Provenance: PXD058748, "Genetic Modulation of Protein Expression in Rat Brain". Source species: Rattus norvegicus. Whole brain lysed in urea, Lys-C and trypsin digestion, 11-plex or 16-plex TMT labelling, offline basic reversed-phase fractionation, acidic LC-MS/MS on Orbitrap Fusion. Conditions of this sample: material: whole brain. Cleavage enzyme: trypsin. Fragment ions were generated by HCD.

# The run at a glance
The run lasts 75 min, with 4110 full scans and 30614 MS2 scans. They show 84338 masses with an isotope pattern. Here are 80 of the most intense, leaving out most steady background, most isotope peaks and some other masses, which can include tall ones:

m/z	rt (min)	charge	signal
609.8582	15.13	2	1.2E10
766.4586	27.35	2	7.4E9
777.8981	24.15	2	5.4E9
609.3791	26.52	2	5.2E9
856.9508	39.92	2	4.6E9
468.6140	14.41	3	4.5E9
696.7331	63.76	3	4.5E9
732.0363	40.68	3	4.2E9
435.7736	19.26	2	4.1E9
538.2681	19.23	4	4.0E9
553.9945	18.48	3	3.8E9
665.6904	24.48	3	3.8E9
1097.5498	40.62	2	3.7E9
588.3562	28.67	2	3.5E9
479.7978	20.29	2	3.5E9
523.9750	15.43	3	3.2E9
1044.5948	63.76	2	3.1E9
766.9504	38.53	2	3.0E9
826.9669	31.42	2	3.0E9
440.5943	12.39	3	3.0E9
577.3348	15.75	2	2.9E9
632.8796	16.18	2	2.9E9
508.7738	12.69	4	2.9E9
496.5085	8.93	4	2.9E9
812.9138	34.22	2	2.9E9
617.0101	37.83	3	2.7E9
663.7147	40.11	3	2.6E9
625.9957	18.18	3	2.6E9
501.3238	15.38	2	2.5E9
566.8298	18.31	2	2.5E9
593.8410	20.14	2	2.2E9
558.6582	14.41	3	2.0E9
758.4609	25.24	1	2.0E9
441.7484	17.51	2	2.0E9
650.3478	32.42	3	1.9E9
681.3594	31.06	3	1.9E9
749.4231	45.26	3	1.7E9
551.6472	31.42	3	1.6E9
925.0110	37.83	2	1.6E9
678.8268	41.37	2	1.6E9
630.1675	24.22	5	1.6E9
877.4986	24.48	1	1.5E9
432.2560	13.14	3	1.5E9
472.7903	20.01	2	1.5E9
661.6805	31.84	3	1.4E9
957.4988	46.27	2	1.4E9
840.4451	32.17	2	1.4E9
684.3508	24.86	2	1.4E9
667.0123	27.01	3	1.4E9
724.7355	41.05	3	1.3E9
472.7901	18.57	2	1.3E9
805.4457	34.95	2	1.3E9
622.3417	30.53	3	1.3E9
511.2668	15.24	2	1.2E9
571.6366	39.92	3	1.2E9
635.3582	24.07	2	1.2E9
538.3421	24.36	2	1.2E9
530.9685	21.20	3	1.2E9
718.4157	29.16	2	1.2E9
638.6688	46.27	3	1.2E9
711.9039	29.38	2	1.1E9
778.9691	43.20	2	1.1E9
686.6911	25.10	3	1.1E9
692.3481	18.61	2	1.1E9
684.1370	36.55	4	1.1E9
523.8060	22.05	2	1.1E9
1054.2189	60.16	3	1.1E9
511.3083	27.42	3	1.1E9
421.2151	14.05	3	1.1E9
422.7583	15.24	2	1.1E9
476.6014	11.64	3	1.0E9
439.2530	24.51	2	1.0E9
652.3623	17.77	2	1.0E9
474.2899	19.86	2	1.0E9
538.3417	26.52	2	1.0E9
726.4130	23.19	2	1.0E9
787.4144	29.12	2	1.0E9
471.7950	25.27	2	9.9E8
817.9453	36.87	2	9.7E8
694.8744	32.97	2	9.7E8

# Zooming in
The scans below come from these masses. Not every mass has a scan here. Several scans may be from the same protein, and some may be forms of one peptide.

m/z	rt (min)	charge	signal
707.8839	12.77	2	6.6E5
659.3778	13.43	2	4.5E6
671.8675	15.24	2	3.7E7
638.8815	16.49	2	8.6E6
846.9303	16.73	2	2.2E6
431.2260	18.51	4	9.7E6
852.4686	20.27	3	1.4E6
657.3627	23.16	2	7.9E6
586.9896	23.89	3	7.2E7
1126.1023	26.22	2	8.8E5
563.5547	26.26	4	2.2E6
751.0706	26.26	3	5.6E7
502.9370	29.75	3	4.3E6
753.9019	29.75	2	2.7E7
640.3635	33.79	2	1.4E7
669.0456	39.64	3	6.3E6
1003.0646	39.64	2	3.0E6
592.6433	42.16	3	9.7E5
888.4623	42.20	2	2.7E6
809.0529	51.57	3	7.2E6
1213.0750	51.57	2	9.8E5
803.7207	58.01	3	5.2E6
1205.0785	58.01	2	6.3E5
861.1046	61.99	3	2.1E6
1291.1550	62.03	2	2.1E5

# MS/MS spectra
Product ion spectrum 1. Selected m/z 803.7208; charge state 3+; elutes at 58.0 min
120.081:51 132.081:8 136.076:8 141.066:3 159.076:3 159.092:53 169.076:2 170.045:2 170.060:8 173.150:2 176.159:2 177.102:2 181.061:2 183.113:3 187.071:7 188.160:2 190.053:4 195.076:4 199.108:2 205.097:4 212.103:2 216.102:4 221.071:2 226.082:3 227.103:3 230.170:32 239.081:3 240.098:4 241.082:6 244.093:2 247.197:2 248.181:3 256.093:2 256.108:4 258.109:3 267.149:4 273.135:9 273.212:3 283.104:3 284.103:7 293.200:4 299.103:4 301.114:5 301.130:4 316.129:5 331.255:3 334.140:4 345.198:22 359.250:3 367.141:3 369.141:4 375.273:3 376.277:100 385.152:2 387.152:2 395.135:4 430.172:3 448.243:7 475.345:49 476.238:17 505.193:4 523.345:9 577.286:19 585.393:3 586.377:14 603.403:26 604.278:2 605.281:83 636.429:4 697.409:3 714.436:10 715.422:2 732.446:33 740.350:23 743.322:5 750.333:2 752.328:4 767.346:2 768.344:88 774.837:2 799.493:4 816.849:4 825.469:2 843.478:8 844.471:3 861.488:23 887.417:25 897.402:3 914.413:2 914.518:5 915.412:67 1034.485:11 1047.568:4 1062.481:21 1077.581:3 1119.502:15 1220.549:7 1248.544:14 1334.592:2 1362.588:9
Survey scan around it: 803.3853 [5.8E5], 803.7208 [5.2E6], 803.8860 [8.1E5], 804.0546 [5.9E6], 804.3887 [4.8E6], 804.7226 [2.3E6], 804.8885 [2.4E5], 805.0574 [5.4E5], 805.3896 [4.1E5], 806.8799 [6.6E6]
Identified fragments: imm. F (120.08), imm. Y (136.08), internal GE-CO (159.08), imm. W (159.09), internal FG-CO (177.10), internal GE (187.07), internal FG (205.10), internal EN-H2O (226.08), whole tag (230.17), internal EQ-H2O (240.10), internal EN (244.09), internal EQ (258.11), internal NW-CO (273.14), internal GEN-H2O (283.10), internal GEN (301.11), internal NW (301.13), internal WE (316.13), internal FGE (334.14), b1 (345.20), y1-NH3 (359.25), internal EEQ-H2O (369.14), y1 (376.28), internal EEQ (387.15), internal ENW (430.17), a2 (448.24), y2 (475.35), b2 (476.24), a3 (577.29), y3-H2O (585.39), y3-NH3 (586.38), y3 (603.40), b3 (605.28), y4-H2O (714.44), y4-NH3 (715.42), y4 (732.45), a4 (740.35), b4-H2O (750.33), b4 (768.34), y5-H2O (843.48), y5 (861.49), a5 (887.42), b5-H2O (897.40), b5 (915.41), a6 (1034.49), y6 (1047.57), b6 (1062.48), b7 (1119.50), a8 (1220.55), b8 (1248.54), a9 (1334.59), b9 (1362.59)
Shortlist:
1. [+229.1629]-DMEYFFGENWEEQVK[+229.1629], probability 0.99
From: Heme oxygenase 2 (Hmox2, P23711)

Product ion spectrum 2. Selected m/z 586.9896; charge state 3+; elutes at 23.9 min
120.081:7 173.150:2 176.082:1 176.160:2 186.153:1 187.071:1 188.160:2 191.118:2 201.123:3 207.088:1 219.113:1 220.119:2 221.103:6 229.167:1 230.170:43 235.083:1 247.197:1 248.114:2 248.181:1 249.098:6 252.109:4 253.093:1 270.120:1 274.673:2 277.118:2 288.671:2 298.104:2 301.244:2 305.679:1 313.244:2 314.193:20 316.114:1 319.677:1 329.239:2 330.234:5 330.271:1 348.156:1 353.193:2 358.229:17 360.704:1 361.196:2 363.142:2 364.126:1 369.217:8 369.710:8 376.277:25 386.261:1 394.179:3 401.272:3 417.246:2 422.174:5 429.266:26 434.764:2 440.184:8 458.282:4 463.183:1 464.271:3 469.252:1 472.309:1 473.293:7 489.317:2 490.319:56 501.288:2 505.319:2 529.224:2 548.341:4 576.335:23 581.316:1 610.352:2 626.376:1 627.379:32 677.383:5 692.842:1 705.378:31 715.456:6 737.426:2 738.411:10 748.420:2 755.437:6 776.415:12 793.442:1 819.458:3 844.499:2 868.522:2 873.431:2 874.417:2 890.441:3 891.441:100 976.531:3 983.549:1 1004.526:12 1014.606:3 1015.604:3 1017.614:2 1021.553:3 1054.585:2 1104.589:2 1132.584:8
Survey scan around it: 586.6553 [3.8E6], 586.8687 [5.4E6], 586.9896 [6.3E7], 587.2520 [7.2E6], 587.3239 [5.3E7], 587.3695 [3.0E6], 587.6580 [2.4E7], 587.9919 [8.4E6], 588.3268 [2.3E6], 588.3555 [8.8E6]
Identified fragments: imm. F (120.08), internal AD (187.07), internal AF-CO (191.12), internal AF (219.11), whole tag (230.17), internal HN (252.11), internal FE (277.12), internal EAD-H2O (298.10), y3-NH3^2+ (305.68), y3^2+ (314.19), internal EAD (316.11), a1 (330.23), internal AFE (348.16), b1 (358.23), y4-NH3^2+ (369.71), y1 (376.28), a2 (401.27), b2 (429.27), y5^2+ (434.76), internal FEAD (463.18), y2-H2O (472.31), y2-NH3 (473.29), y2 (490.32), a3 (548.34), b3 (576.34), precursor-NH3^3+ (581.32), y3-NH3 (610.35), y3 (627.38), a4 (677.38), b4 (705.38), y4-H2O (737.43), y4-NH3 (738.41), a5 (748.42), y4 (755.44), b5 (776.42), y5 (868.52), b6-H2O (873.43), b6-NH3 (874.42), b6 (891.44), a7 (976.53), y6 (983.55), b7 (1004.53), y7 (1054.59), a8 (1104.59), b8 (1132.58)
Shortlist:
1. [+229.1629]-QAFEADIQHNK[+229.1629], probability 0.99
From: MAGUK p55 subfamily member 3 (Mpp3, O88954)

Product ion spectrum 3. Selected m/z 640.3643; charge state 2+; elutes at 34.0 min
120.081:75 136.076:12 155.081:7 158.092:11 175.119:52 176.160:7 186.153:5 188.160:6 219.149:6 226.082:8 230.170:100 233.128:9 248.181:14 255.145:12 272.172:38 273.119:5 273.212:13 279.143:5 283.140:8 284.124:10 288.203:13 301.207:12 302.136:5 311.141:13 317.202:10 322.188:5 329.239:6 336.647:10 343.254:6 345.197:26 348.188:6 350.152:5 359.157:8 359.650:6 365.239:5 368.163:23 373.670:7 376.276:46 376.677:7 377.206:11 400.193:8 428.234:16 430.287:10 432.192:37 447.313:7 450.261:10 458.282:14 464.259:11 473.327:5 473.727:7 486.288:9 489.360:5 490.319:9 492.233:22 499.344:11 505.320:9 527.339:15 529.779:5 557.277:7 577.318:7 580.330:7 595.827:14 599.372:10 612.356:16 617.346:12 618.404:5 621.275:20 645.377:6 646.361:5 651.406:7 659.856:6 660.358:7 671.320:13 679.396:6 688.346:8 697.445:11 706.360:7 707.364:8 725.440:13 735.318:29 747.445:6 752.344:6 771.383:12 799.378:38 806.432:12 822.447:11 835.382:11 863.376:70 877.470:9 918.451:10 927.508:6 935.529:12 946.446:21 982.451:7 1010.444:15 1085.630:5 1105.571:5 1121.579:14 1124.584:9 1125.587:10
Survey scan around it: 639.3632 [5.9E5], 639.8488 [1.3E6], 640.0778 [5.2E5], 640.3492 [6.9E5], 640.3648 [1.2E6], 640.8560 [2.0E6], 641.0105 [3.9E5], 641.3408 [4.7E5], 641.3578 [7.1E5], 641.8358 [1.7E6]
Identified fragments: y1-NH3 (158.09), y1 (175.12), whole tag (230.17), y2-NH3 (255.15), y2 (272.17), a1 (317.20), b1 (345.20), a2 (430.29), b2 (458.28), a3 (527.34), b4 (612.36), a5 (697.45), b5 (725.44), y8 (822.45), y9 (935.53)
Shortlist:
1. [+229.1629]-DLPGLPGEPR, probability 0.99
From: Platelet endothelial aggregation receptor 1 (Pear1, B5DEG9)

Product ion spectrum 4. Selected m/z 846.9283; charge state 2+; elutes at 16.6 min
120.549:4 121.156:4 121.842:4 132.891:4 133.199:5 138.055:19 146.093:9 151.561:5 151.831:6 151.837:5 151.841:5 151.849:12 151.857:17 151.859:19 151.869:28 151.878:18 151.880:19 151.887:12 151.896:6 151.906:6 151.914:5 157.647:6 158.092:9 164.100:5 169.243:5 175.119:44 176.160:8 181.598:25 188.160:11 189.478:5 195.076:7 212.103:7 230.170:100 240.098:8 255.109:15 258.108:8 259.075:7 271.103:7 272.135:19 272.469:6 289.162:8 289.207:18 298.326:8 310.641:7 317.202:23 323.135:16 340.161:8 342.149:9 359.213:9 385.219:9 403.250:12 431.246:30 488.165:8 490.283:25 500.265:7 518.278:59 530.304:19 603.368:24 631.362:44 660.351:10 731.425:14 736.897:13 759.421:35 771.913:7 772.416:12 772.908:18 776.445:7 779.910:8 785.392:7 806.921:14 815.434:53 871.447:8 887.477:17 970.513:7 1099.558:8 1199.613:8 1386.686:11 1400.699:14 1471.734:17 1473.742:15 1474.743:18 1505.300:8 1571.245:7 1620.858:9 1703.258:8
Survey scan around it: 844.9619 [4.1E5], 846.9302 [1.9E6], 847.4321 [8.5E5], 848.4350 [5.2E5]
Identified fragments: y1-NH3 (158.09), y1 (175.12), whole tag (230.17), y2-NH3 (272.14), y2 (289.16), a1 (289.21), b1 (317.20), y3-NH3 (385.22), a2 (403.25), b2 (431.25), a3 (490.28), b3-H2O (500.27), b3 (518.28), y4 (530.30), a4 (603.37), b4 (631.36), a5 (731.43), b5 (759.42), b6 (887.48), b7-CH4SO (970.51), b8-CH4SO (1099.56), b10-H2O (1386.69)
Shortlist:
1. [+229.1629]-SNSIQQM[+15.9949]EQLNR, probability 0.99
From: HECT-type E3 ubiquitin transferase (Hecw2, D4ADD3)

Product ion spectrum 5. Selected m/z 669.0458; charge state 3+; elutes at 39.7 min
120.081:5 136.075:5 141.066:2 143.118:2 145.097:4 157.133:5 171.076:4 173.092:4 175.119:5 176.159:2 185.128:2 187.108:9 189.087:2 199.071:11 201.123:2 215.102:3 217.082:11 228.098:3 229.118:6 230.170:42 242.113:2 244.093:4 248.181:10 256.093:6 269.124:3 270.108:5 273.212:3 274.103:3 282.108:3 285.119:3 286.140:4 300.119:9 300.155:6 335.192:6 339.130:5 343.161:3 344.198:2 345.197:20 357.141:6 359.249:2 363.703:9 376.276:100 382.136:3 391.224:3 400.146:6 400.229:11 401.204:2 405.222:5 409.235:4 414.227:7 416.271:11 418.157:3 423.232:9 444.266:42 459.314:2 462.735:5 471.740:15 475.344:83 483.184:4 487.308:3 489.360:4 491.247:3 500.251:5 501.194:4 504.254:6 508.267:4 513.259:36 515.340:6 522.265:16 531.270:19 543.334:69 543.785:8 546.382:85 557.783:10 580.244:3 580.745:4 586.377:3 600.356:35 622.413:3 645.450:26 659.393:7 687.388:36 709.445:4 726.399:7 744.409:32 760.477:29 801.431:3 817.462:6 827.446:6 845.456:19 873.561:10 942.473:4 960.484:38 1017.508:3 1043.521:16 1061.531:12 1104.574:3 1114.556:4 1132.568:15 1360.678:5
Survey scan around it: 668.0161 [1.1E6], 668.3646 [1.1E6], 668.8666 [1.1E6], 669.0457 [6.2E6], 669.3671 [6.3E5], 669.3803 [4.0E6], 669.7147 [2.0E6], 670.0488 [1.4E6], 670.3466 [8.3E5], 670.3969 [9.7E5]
Identified fragments: internal TA-CO (145.10), internal AL-CO (157.13), internal TA (173.09), internal AL (185.13), internal DV-CO (187.11), internal TD-CO (189.09), internal TD-H2O (199.07), internal LD-CO (201.12), internal DV (215.10), internal TD (217.08), internal LD (229.12), whole tag (230.17), internal GTD-H2O (256.09), internal GTD (274.10), internal DVA (286.14), internal ALD (300.16), b1 (345.20), y1-NH3 (359.25), y1 (376.28), internal DTAL (401.20), a2 (416.27), b2 (444.27), y2 (475.34), a3 (515.34), b3 (543.33), y3 (546.38), b4 (600.36), y4 (645.45), a5 (659.39), b5 (687.39), b6-H2O (726.40), b6 (744.41), y5 (760.48), a7 (817.46), b7-H2O (827.45), b7 (845.46), y6 (873.56), b8-H2O (942.47), b8 (960.48), b9-H2O (1043.52), b9 (1061.53), a10 (1104.57), b10-H2O (1114.56), b10 (1132.57), b12 (1360.68)
Shortlist:
1. [+229.1629]-DVVGSGTDTALDVAVK[+229.1629], probability 0.99
From: BCAS3 microtubule associated cell migration factor (Bcas3, A0A8I6GK77)

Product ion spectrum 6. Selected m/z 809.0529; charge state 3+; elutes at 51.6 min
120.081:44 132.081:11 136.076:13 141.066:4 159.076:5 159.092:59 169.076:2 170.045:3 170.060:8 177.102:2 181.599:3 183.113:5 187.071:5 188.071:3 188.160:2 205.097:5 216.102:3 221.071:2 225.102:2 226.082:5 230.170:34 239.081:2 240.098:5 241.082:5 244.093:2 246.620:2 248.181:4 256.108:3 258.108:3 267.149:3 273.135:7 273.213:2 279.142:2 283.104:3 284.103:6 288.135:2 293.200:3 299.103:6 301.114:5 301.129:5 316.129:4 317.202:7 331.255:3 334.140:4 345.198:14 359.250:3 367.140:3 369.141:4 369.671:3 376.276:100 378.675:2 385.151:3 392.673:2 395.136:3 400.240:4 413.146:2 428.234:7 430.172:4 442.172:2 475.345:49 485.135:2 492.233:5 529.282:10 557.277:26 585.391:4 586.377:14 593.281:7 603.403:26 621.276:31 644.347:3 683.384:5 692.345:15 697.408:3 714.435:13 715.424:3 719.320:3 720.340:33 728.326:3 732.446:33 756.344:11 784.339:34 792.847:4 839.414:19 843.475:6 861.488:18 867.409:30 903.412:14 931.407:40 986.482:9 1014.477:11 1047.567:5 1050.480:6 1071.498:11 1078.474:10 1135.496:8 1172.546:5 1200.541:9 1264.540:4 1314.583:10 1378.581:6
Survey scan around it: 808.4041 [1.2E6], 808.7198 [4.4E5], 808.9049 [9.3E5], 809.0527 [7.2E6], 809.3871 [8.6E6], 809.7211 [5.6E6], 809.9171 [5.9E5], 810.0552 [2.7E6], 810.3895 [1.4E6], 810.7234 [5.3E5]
Compared with scan 1, the neutral mass is about 16.00 Da heavier. Shared peaks include that scan's b1, y1, y2, y3, y4, y5 and y6. Shifted by that mass: scan 1's b2 to 492.23, b3 to 621.28, b4 to 784.34, b5 to 931.41, b6 to 1078.47.
Identified fragments: imm. F (120.08), imm. Y (136.08), internal GE-CO (159.08), imm. W (159.09), internal FG-CO (177.10), internal GE (187.07), internal FG (205.10), internal EN-H2O (226.08), whole tag (230.17), internal EQ-H2O (240.10), internal EN (244.09), internal EQ (258.11), internal NW-CO (273.14), internal GEN-H2O (283.10), internal WE-CO (288.14), internal GEN (301.11), internal NW (301.13), internal WE (316.13), a1 (317.20), internal FGE (334.14), b1 (345.20), y1-NH3 (359.25), y1 (376.28), b2-CH4SO (428.23), internal ENW (430.17), y2 (475.35), b2 (492.23), b3-CH4SO (557.28), y3-H2O (585.39), y3-NH3 (586.38), a3 (593.28), y3 (603.40), b3 (621.28), y4-H2O (714.44), y4-NH3 (715.42), b4-CH4SO (720.34), y4 (732.45), a4 (756.34), b4 (784.34), y5-H2O (843.48), y5 (861.49), b5-CH4SO (867.41), a5 (903.41), b5 (931.41), b6-CH4SO (1014.48), y6 (1047.57), a6 (1050.48), b7-CH4SO (1071.50), b6 (1078.47), b7 (1135.50), b8-CH4SO (1200.54), b8 (1264.54), b9-CH4SO (1314.58), b9 (1378.58)
Shortlist:
1. [+229.1629]-DM[+15.9949]EYFFGENWEEQVK[+229.1629], probability 0.99
From: Heme oxygenase 2 (Hmox2, P23711)

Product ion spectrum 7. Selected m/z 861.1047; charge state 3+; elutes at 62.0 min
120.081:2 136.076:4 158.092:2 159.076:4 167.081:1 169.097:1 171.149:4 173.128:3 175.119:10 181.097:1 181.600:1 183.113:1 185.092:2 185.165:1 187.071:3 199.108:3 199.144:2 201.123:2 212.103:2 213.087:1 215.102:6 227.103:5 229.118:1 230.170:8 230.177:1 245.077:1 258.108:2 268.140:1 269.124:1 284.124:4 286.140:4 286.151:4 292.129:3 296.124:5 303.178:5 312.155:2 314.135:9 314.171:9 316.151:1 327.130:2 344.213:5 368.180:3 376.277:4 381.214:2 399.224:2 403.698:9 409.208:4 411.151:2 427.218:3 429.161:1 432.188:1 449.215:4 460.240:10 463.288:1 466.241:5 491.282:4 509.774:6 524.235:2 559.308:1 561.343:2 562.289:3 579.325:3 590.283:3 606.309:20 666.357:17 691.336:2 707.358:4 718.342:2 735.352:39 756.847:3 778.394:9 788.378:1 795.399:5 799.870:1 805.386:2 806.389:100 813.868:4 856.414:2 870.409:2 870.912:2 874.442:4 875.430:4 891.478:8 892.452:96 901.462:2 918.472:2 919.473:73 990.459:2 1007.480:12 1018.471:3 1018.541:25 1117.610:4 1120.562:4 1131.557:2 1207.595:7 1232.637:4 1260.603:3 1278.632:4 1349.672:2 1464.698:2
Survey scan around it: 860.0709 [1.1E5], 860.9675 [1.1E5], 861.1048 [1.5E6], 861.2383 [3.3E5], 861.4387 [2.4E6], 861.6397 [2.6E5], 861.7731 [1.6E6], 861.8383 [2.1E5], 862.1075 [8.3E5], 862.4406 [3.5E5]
Identified fragments: imm. F (120.08), imm. Y (136.08), y1-NH3 (158.09), internal AS (159.08), internal VV-CO (171.15), internal SL-CO (173.13), y1 (175.12), internal SL-H2O (183.11), internal DP-CO (185.09), internal DA (187.07), internal PE-CO (199.11), internal VV (199.14), internal SL (201.12), internal DP (213.09), internal VD (215.10), internal PE (227.10), internal LD (229.12), whole tag (230.17), internal DE (245.08), internal DAA (258.11), internal VDA (286.14), y2-NH3 (286.15), internal YQ (292.13), internal PES-H2O (296.12), y2 (303.18), internal PES (314.14), internal EAI (314.17), internal SLD (316.15), b1 (344.21), internal PESL (427.22), internal DPES (429.16), y3-NH3 (449.22), a2 (463.29), y3 (466.24), b2 (491.28), y4 (579.33), internal PESLY (590.28), b3 (606.31), y5 (666.36), a4 (707.36), internal PESLYQ (718.34), b4 (735.35), a5 (778.39), b5-H2O (788.38), y6 (795.40), b5 (806.39), y7-H2O (874.44), y7-NH3 (875.43), a6 (891.48), y7 (892.45), b6-H2O (901.46), b6 (919.47), y8-NH3 (990.46), y8 (1007.48), b7 (1018.54), b8 (1117.61), y9 (1120.56), y10 (1207.60), b9 (1232.64), y11 (1278.63), y12 (1349.67), y13 (1464.70)
Shortlist:
1. [+229.1629]-NFDEAIVVDAASLDPESLYQR, probability 0.99
From: A-kinase anchor protein 10, mitochondrial (Akap10, A0A8I6ABZ8)

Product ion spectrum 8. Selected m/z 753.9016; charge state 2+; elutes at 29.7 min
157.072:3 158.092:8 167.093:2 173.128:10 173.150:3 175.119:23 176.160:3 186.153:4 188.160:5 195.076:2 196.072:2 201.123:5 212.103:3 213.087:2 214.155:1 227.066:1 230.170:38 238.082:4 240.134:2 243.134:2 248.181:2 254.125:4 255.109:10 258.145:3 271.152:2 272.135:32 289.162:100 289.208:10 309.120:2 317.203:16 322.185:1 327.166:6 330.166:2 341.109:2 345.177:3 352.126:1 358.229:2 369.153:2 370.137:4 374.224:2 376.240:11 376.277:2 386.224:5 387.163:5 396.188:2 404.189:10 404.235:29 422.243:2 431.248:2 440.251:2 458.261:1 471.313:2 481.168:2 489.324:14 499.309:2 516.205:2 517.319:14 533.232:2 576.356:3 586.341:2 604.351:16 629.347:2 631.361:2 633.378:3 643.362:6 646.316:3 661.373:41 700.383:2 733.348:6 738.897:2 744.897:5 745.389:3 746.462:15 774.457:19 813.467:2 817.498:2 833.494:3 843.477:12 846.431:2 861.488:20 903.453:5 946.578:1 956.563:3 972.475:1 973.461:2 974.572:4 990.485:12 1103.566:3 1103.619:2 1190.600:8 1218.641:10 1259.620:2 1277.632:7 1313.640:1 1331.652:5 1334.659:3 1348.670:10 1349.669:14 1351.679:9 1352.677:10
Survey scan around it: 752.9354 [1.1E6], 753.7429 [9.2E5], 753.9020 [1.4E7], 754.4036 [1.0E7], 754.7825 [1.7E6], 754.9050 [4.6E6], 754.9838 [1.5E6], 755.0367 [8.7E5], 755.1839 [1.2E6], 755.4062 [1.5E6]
Identified fragments: y1-NH3 (158.09), internal SI-CO (173.13), y1 (175.12), internal SI (201.12), whole tag (230.17), internal ISG-H2O (240.13), internal LE (243.13), internal ISG (258.15), y2-H2O (271.15), y2-NH3 (272.14), y2 (289.16), a1 (289.21), b1 (317.20), internal SLE (330.17), internal SISG (345.18), a2 (376.24), b2-H2O (386.22), y3-NH3 (387.16), y3 (404.19), b2 (404.24), a3 (489.32), b3-H2O (499.31), y4-NH3 (516.21), b3 (517.32), y4 (533.23), a4 (576.36), b4-H2O (586.34), b4 (604.35), a5 (633.38), b5-H2O (643.36), y5 (646.32), b5 (661.37), y6 (733.35), precursor-H2O^2+ (744.90), precursor-NH3^2+ (745.39), a6 (746.46), b6 (774.46), a7 (833.49), b7-H2O (843.48), y7 (846.43), b7 (861.49), y8 (903.45), a8 (946.58), b8-H2O (956.56), y9-H2O (972.48), y9-NH3 (973.46), b8 (974.57), y9 (990.49), y10 (1103.57), b9 (1103.62), y11 (1190.60), b10 (1218.64)
Shortlist:
1. [+229.1629]-SSISGISLEDNR, probability 0.99
From: PDZ and LIM domain protein 4 (Pdlim4, P36202)

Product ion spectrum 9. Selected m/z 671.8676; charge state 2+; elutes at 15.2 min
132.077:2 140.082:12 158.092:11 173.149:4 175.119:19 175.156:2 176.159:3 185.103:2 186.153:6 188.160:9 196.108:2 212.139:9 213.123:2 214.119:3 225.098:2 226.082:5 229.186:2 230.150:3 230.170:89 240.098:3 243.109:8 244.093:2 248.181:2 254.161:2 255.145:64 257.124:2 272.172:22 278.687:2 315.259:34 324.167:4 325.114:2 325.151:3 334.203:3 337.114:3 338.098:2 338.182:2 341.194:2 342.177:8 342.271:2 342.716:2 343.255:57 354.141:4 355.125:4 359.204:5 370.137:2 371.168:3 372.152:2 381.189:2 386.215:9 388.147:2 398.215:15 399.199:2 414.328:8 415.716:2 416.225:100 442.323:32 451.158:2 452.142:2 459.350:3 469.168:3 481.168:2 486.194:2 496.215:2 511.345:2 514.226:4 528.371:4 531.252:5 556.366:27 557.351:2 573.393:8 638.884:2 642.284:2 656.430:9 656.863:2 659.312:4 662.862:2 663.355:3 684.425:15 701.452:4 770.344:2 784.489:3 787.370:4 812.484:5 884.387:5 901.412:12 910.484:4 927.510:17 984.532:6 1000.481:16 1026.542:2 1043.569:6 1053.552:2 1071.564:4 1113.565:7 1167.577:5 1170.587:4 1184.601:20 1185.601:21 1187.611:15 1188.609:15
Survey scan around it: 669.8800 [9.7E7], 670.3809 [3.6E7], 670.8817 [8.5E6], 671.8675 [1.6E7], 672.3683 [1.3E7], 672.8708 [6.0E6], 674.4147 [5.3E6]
Identified fragments: y1-NH3 (158.09), y1 (175.12), internal VN (214.12), whole tag (230.17), internal NQ (243.11), internal QD (244.09), y2-H2O (254.16), y2-NH3 (255.15), y5-H2O^2+ (257.12), y2 (272.17), a1 (315.26), y3-H2O (341.19), y3-NH3 (342.18), b1 (343.26), y3 (359.20), internal NQQ (371.17), internal QQD (372.15), internal QDGS (388.15), y4-H2O (398.22), y4-NH3 (399.20), a2 (414.33), y4 (416.23), b2 (442.32), internal NQQD (486.19), y5-NH3 (514.23), a3 (528.37), y5 (531.25), b3 (556.37), y6-NH3 (642.28), a4 (656.43), y6 (659.31), precursor-H2O^2+ (662.86), precursor-NH3^2+ (663.36), b4 (684.43), y7-NH3 (770.34), a5 (784.49), y7 (787.37), b5 (812.48), y8-NH3 (884.39), y8 (901.41), b6-NH3 (910.48), b6 (927.51), b7 (984.53), y9 (1000.48), a8 (1043.57), b8-H2O (1053.55), b8 (1071.56)
Shortlist:
1. [+229.1629]-LVNQQDGSPR, probability 0.99
From: Contactin associated protein family member 4 (Cntnap4, A0ABK0L7V6)

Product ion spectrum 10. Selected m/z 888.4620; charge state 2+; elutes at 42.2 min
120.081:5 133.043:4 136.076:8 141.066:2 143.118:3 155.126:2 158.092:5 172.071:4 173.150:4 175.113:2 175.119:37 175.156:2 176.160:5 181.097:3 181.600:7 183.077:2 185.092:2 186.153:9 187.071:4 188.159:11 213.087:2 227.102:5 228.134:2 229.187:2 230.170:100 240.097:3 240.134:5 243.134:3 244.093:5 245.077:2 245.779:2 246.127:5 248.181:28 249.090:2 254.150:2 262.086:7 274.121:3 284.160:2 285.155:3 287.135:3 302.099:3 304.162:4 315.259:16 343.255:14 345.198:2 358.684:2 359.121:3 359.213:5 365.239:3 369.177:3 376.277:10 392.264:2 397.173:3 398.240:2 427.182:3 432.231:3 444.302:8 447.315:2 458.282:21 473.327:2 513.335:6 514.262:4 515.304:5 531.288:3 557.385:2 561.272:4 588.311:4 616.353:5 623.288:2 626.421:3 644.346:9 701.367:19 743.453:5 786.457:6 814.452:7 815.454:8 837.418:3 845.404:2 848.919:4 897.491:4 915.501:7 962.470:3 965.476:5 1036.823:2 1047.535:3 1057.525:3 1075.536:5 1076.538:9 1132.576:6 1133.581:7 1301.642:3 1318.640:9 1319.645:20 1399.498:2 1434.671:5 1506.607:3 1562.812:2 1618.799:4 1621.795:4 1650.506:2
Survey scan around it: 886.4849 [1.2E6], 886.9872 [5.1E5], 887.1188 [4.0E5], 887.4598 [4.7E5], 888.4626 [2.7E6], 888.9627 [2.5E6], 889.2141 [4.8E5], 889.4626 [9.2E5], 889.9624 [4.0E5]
Identified fragments: imm. C(cam) (133.04), y1-NH3 (158.09), y1 (175.12), whole tag (230.17), internal GEG (244.09), internal IGN (285.16), y2-NH3 (287.14), internal DGE (302.10), y2 (304.16), a1 (315.26), b1 (343.26), internal DGEG (359.12), internal IGNL (398.24), b2 (458.28), y4-NH3 (514.26), b3 (515.30), y4 (531.29), y5 (588.31), a4 (616.35), b4 (644.35), b5 (701.37), a6 (786.46), b6 (814.45), b7-H2O (897.49), b7 (915.50), y8 (962.47), a8 (1047.54), b8-H2O (1057.53), b8 (1075.54), y10 (1132.58), y10 isotope (1133.58), y12 (1318.64)
Shortlist:
1. [+229.1629]-LDGEGITC[+57.0215]IGNLER, probability 0.99
From: Leucine-rich repeat-containing protein 46 (Lrrc46, Q6AXZ2)

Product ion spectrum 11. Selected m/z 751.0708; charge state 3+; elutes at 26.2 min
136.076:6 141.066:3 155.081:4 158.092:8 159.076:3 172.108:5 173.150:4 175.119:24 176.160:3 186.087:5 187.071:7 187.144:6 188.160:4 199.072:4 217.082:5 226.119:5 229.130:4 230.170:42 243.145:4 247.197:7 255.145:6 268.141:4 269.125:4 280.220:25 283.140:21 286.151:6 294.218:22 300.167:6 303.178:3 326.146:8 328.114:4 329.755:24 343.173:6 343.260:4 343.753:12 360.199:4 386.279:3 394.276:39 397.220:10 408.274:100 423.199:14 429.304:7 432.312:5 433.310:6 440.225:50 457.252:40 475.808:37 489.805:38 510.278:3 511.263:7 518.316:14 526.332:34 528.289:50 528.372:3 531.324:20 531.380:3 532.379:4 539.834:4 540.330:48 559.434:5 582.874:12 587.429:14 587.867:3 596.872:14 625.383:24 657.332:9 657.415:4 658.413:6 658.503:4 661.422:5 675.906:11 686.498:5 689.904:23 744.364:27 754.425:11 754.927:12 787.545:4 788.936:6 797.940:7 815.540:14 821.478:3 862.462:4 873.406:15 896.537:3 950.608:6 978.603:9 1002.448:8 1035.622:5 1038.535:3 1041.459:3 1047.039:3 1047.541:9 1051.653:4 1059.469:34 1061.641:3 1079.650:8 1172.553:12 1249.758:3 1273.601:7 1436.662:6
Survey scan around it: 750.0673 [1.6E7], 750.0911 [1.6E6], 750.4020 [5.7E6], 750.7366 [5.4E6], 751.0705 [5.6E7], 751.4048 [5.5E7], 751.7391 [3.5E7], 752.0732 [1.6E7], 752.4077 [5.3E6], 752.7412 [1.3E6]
Identified fragments: imm. Y (136.08), internal PG (155.08), y1-NH3 (158.09), internal GE-CO (159.08), y1 (175.12), internal GQ (186.09), internal GE (187.07), internal ES-H2O (199.07), internal ES (217.08), internal APG (226.12), y4^2+ (229.13), whole tag (230.17), internal PGQ (283.14), y2-NH3 (286.15), b1^2+ (294.22), y2 (303.18), y3-NH3 (343.17), b2^2+ (343.75), y3 (360.20), b3^2+ (408.27), y4-NH3 (440.23), y4 (457.25), b4^2+ (489.81), y5-NH3 (511.26), y5 (528.29), b5-H2O^2+ (531.32), b5^2+ (540.33), a1 (559.43), b1 (587.43), b6-H2O^2+ (587.87), b6^2+ (596.87), b7^2+ (625.38), y6 (657.33), a2 (658.50), b2 (686.50), b8^2+ (689.90), y7 (744.36), b9^2+ (754.43), b9^2+ isotope (754.93), a3 (787.55), b10-H2O^2+ (788.94), b10^2+ (797.94), b3 (815.54), b11^2+ (862.46), y8 (873.41), a4 (950.61), b4 (978.60), y9 (1002.45), y10-H2O (1041.46), a5 (1051.65), y10 (1059.47), b5-H2O (1061.64), b5 (1079.65), y11 (1172.55), b7 (1249.76), y12 (1273.60), y13 (1436.66)
Shortlist:
1. [+229.1629]-K[+229.1629]VEYTLGEESEAPGQR, probability 0.99
From: Eukaryotic translation initiation factor 4 gamma 1 (Eif4g1, D3ZU13)

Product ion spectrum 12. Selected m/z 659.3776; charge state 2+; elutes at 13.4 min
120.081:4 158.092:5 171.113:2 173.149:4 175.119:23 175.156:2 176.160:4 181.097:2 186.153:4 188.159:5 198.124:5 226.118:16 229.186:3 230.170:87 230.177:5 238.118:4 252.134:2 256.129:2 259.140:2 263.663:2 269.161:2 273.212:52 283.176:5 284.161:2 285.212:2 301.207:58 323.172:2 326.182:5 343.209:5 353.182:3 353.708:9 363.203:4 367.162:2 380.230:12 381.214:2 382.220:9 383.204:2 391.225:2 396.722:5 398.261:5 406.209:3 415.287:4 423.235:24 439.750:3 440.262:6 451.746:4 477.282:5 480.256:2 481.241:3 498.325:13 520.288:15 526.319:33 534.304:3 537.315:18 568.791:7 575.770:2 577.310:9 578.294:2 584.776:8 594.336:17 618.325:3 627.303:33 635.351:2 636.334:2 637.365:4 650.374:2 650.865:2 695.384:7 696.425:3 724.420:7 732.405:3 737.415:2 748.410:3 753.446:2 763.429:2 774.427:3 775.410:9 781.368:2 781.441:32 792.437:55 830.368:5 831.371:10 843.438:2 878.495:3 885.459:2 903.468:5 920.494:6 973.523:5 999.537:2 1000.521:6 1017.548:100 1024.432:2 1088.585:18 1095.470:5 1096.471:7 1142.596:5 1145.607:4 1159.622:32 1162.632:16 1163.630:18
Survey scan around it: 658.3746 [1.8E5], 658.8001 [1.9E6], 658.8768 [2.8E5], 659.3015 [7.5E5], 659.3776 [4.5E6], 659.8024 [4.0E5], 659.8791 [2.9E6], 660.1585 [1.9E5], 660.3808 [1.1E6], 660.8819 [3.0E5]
Identified fragments: y1-NH3 (158.09), y1 (175.12), internal PQ-CO (198.12), internal PQ (226.12), whole tag (230.17), internal PTG-H2O (238.12), internal GPP (252.13), internal PTG (256.13), y5^2+ (269.16), a1 (273.21), b1 (301.21), internal PQP (323.17), y3-NH3 (326.18), y3 (343.21), internal PTGP (353.18), internal PPPA (363.20), y8^2+ (396.72), b2 (398.26), y4-NH3 (423.24), y4 (440.26), y9-H2O^2+ (451.75), internal PQPTG (481.24), a3 (498.33), y5-NH3 (520.29), b3 (526.32), y5 (537.32), y6-NH3 (577.31), internal PQPTGP (578.29), y6 (594.34), precursor-H2O^2+ (650.37), precursor-NH3^2+ (650.87), y7 (695.38), a5 (696.43), b5 (724.42), a6 (753.45), b6-H2O (763.43), y8-H2O (774.43), y8-NH3 (775.41), b6 (781.44), y8 (792.44), b7 (878.50), y9-NH3 (903.47), y9 (920.49), y10-H2O (999.54), y10-NH3 (1000.52), y10 (1017.55)
Shortlist:
1. [+229.1629]-APQPTGPPPAR, probability 0.99
From: Eukaryotic translation initiation factor 4 gamma 1 (Eif4g1, D3ZU13)

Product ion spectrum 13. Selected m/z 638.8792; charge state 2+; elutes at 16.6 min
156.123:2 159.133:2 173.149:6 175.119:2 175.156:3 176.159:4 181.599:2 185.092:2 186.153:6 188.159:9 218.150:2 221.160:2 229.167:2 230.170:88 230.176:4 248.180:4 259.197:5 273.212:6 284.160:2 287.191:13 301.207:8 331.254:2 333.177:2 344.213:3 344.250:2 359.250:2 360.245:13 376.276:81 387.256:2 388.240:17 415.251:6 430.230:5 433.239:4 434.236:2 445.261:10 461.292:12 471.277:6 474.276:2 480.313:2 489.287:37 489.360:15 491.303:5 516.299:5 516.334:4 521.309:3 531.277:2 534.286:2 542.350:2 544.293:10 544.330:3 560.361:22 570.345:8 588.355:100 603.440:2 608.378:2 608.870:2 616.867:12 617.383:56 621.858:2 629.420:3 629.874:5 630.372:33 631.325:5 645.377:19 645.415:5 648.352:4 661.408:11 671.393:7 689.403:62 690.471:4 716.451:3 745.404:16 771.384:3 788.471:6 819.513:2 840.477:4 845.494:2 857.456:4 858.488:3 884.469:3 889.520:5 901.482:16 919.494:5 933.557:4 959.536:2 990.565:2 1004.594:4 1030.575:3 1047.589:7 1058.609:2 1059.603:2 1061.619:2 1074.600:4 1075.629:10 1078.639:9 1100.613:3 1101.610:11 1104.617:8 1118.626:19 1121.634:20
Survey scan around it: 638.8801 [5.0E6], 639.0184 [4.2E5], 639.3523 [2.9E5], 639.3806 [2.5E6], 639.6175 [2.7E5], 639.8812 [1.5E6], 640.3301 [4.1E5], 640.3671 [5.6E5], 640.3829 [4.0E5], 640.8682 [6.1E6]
Identified fragments: whole tag (230.17), a1 (259.20), b1 (287.19), y1-NH3 (359.25), a2 (360.25), y1 (376.28), b2 (388.24), y6^2+ (445.26), a3 (461.29), b3-H2O (471.28), y2-NH3 (474.28), b3 (489.29), y2 (491.30), a4 (560.36), b4-H2O (570.35), b4 (588.36), precursor-H2O^2+ (629.87), precursor-NH3^2+ (630.37), a5 (661.41), b5-H2O (671.39), b5 (689.40), y5 (788.47), y6 (889.52), b7 (901.48), y7 (990.57)
Shortlist:
1. [+229.1629]-GTTVTPDK[+229.1629], probability 0.99
From: Proteasomal ubiquitin receptor ADRM1 (Adrm1, Q9JMB5)

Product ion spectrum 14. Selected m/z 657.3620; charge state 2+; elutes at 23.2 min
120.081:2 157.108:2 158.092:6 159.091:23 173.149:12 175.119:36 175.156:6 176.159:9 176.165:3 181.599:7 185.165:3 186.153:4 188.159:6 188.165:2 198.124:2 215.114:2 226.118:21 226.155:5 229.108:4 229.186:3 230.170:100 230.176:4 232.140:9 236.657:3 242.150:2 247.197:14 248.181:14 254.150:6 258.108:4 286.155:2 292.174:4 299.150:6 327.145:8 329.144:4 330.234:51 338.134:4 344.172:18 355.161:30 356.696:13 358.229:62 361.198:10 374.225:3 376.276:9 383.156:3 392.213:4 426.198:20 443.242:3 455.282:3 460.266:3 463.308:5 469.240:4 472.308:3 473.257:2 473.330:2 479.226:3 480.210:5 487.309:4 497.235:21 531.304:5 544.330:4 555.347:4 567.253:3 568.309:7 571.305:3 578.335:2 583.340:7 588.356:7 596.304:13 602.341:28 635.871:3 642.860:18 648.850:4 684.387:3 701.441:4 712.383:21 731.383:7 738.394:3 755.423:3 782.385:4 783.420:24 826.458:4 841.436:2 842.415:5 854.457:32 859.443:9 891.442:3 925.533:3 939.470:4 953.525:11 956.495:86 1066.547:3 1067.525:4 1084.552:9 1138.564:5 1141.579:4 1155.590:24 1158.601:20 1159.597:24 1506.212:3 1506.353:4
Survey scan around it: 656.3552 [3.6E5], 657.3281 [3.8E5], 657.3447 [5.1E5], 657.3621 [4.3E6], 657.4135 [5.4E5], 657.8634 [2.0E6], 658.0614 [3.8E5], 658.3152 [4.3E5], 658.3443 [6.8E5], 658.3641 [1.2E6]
Identified fragments: y1-H2O (157.11), y1-NH3 (158.09), imm. W (159.09), y1 (175.12), internal PQ-CO (198.12), internal PQ (226.12), whole tag (230.17), internal AAV (242.15), internal QE (258.11), internal VW (286.16), internal QEA (329.14), a1 (330.23), y2-NH3 (344.17), internal PQE (355.16), b1 (358.23), y2 (361.20), internal PQEA (426.20), y3-NH3 (443.24), b2 (455.28), y3 (460.27), internal PQEAA (497.24), y4 (531.30), a3 (555.35), b3 (583.34), internal PQEAAV (596.30), y5 (602.34), precursor-NH3^2+ (648.85), a4 (684.39), b4 (712.38), y6 (731.38), a5 (755.42), b5 (783.42), a6 (826.46), y7-H2O (841.44), y7-NH3 (842.42), b6 (854.46), y7 (859.44), a7 (925.53), y8-NH3 (939.47), b7 (953.53), y8 (956.50)
Shortlist:
1. [+229.1629]-QPQEAAVWR, probability 0.99
From: Pcyox1l protein (Pcyox1l, B5DEI0)

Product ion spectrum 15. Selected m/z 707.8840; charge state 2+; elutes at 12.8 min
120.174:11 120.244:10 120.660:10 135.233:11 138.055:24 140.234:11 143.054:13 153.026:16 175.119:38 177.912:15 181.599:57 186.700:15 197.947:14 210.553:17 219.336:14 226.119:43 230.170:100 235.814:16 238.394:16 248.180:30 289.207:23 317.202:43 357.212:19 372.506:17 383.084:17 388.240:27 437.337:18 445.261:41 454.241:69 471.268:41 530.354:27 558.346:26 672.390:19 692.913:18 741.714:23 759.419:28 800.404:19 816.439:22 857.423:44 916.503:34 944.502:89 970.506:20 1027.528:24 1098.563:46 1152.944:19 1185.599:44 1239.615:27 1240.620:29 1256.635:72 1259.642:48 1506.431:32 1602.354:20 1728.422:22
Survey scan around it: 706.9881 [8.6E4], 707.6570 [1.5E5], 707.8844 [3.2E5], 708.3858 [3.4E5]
Identified fragments: y1 (175.12), internal QP (226.12), whole tag (230.17), a1 (289.21), b1 (317.20), b2 (388.24), b3 (445.26), y4-NH3 (454.24), y4 (471.27), a4 (530.35), b4 (558.35), b6 (672.39), b7 (759.42), y8 (800.40), b8 (816.44), y9 (857.42), a9 (916.50), b9 (944.50), y10 (970.51), y11 (1027.53), y12 (1098.56)
Shortlist:
1. [+229.1629]-SAGLGGSGQPQAR, probability 0.99
From: Coiled-coil domain containing 137 (Ccdc137, A0A8I5Y5F8)

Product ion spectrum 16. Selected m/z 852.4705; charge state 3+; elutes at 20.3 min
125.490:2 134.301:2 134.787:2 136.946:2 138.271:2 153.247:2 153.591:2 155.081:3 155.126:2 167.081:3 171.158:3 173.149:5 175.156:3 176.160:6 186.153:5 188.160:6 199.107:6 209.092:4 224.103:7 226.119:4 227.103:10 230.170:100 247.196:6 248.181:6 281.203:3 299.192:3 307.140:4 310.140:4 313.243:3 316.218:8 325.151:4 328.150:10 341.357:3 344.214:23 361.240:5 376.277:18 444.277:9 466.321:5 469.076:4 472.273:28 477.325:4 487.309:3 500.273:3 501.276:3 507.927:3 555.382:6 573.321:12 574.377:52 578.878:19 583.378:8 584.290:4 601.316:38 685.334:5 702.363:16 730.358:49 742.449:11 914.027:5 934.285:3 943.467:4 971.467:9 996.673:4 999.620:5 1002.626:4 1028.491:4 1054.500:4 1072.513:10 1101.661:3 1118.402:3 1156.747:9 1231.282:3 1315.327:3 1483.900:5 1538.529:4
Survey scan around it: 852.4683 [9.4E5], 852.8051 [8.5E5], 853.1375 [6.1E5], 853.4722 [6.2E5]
Identified fragments: internal PG (155.08), internal TP (199.11), internal EP-H2O (209.09), internal PQ (226.12), internal EP (227.10), whole tag (230.17), internal TPE-H2O (310.14), a1 (316.22), internal TPE (328.15), b1 (344.21), y1 (376.28), a2 (444.28), y4^2+ (466.32), b2 (472.27), y2 (477.33), a3 (573.32), y3 (574.38), y6^2+ (578.88), internal PQK[+229.1629] (583.38), b3-NH3 (584.29), b3 (601.32), a4 (702.36), b4 (730.36), y9^2+ (742.45), a7 (943.47), b7 (971.47), b8-H2O (1054.50), b8 (1072.51), y6 (1156.75), y9 (1483.90)
Shortlist:
1. [+229.1629]-NQEEPGSTPETPQK[+229.1629]PTK[+229.1629], probability 0.99
From: Rho GTPase activating protein 31 (Arhgap31, D4A987)

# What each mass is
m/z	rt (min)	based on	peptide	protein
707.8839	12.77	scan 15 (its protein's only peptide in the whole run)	[+229.1629]-SAGLGGSGQPQAR	Ccdc137 (rests on one peptide)
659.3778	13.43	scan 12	[+229.1629]-APQPTGPPPAR	Eif4g1
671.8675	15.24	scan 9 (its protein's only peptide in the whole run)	[+229.1629]-LVNQQDGSPR	Cntnap4 (rests on one peptide)
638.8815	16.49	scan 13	[+229.1629]-GTTVTPDK[+229.1629]	Adrm1
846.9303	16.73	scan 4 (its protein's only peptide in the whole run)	[+229.1629]-SNSIQQM[+15.9949]EQLNR	Hecw2 (rests on one peptide)
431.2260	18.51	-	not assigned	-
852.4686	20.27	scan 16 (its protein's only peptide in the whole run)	[+229.1629]-NQEEPGSTPETPQK[+229.1629]PTK[+229.1629]	Arhgap31 (rests on one peptide)
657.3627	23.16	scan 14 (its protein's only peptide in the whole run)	[+229.1629]-QPQEAAVWR	Pcyox1l (rests on one peptide)
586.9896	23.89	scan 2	[+229.1629]-QAFEADIQHNK[+229.1629]	Mpp3
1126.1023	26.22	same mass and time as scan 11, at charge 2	[+229.1629]-K[+229.1629]VEYTLGEESEAPGQR	Eif4g1
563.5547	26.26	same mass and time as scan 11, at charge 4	[+229.1629]-K[+229.1629]VEYTLGEESEAPGQR	Eif4g1
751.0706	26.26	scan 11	[+229.1629]-K[+229.1629]VEYTLGEESEAPGQR	Eif4g1
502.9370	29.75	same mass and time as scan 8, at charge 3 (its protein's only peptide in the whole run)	[+229.1629]-SSISGISLEDNR	Pdlim4 (rests on one peptide)
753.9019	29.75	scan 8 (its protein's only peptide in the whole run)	[+229.1629]-SSISGISLEDNR	Pdlim4 (rests on one peptide)
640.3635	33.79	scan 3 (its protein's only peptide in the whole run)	[+229.1629]-DLPGLPGEPR	Pear1 (rests on one peptide)
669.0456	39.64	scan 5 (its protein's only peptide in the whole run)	[+229.1629]-DVVGSGTDTALDVAVK[+229.1629]	Bcas3 (rests on one peptide)
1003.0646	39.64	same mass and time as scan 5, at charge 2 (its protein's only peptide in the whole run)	[+229.1629]-DVVGSGTDTALDVAVK[+229.1629]	Bcas3 (rests on one peptide)
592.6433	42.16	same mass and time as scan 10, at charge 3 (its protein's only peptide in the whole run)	[+229.1629]-LDGEGITC[+57.0215]IGNLER	Lrrc46 (rests on one peptide)
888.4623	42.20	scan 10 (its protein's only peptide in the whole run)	[+229.1629]-LDGEGITC[+57.0215]IGNLER	Lrrc46 (rests on one peptide)
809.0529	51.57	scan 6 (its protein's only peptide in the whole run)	[+229.1629]-DM[+15.9949]EYFFGENWEEQVK[+229.1629]	Hmox2 (rests on one peptide)
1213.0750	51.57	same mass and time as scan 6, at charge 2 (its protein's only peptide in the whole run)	[+229.1629]-DM[+15.9949]EYFFGENWEEQVK[+229.1629]	Hmox2 (rests on one peptide)
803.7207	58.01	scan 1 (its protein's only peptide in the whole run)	[+229.1629]-DMEYFFGENWEEQVK[+229.1629]	Hmox2 (rests on one peptide)
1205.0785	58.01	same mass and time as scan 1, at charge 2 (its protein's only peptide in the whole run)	[+229.1629]-DMEYFFGENWEEQVK[+229.1629]	Hmox2 (rests on one peptide)
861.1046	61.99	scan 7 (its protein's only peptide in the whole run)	[+229.1629]-NFDEAIVVDAASLDPESLYQR	Akap10 (rests on one peptide)
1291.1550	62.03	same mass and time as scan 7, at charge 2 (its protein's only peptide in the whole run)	[+229.1629]-NFDEAIVVDAASLDPESLYQR	Akap10 (rests on one peptide)

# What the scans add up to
- Scans 11 and 12: 2 peptides of Eukaryotic translation initiation factor 4 gamma 1 (Eif4g1, D3ZU13). These scans cover residues 4-14 and 1420-1435 of its 1599 residues.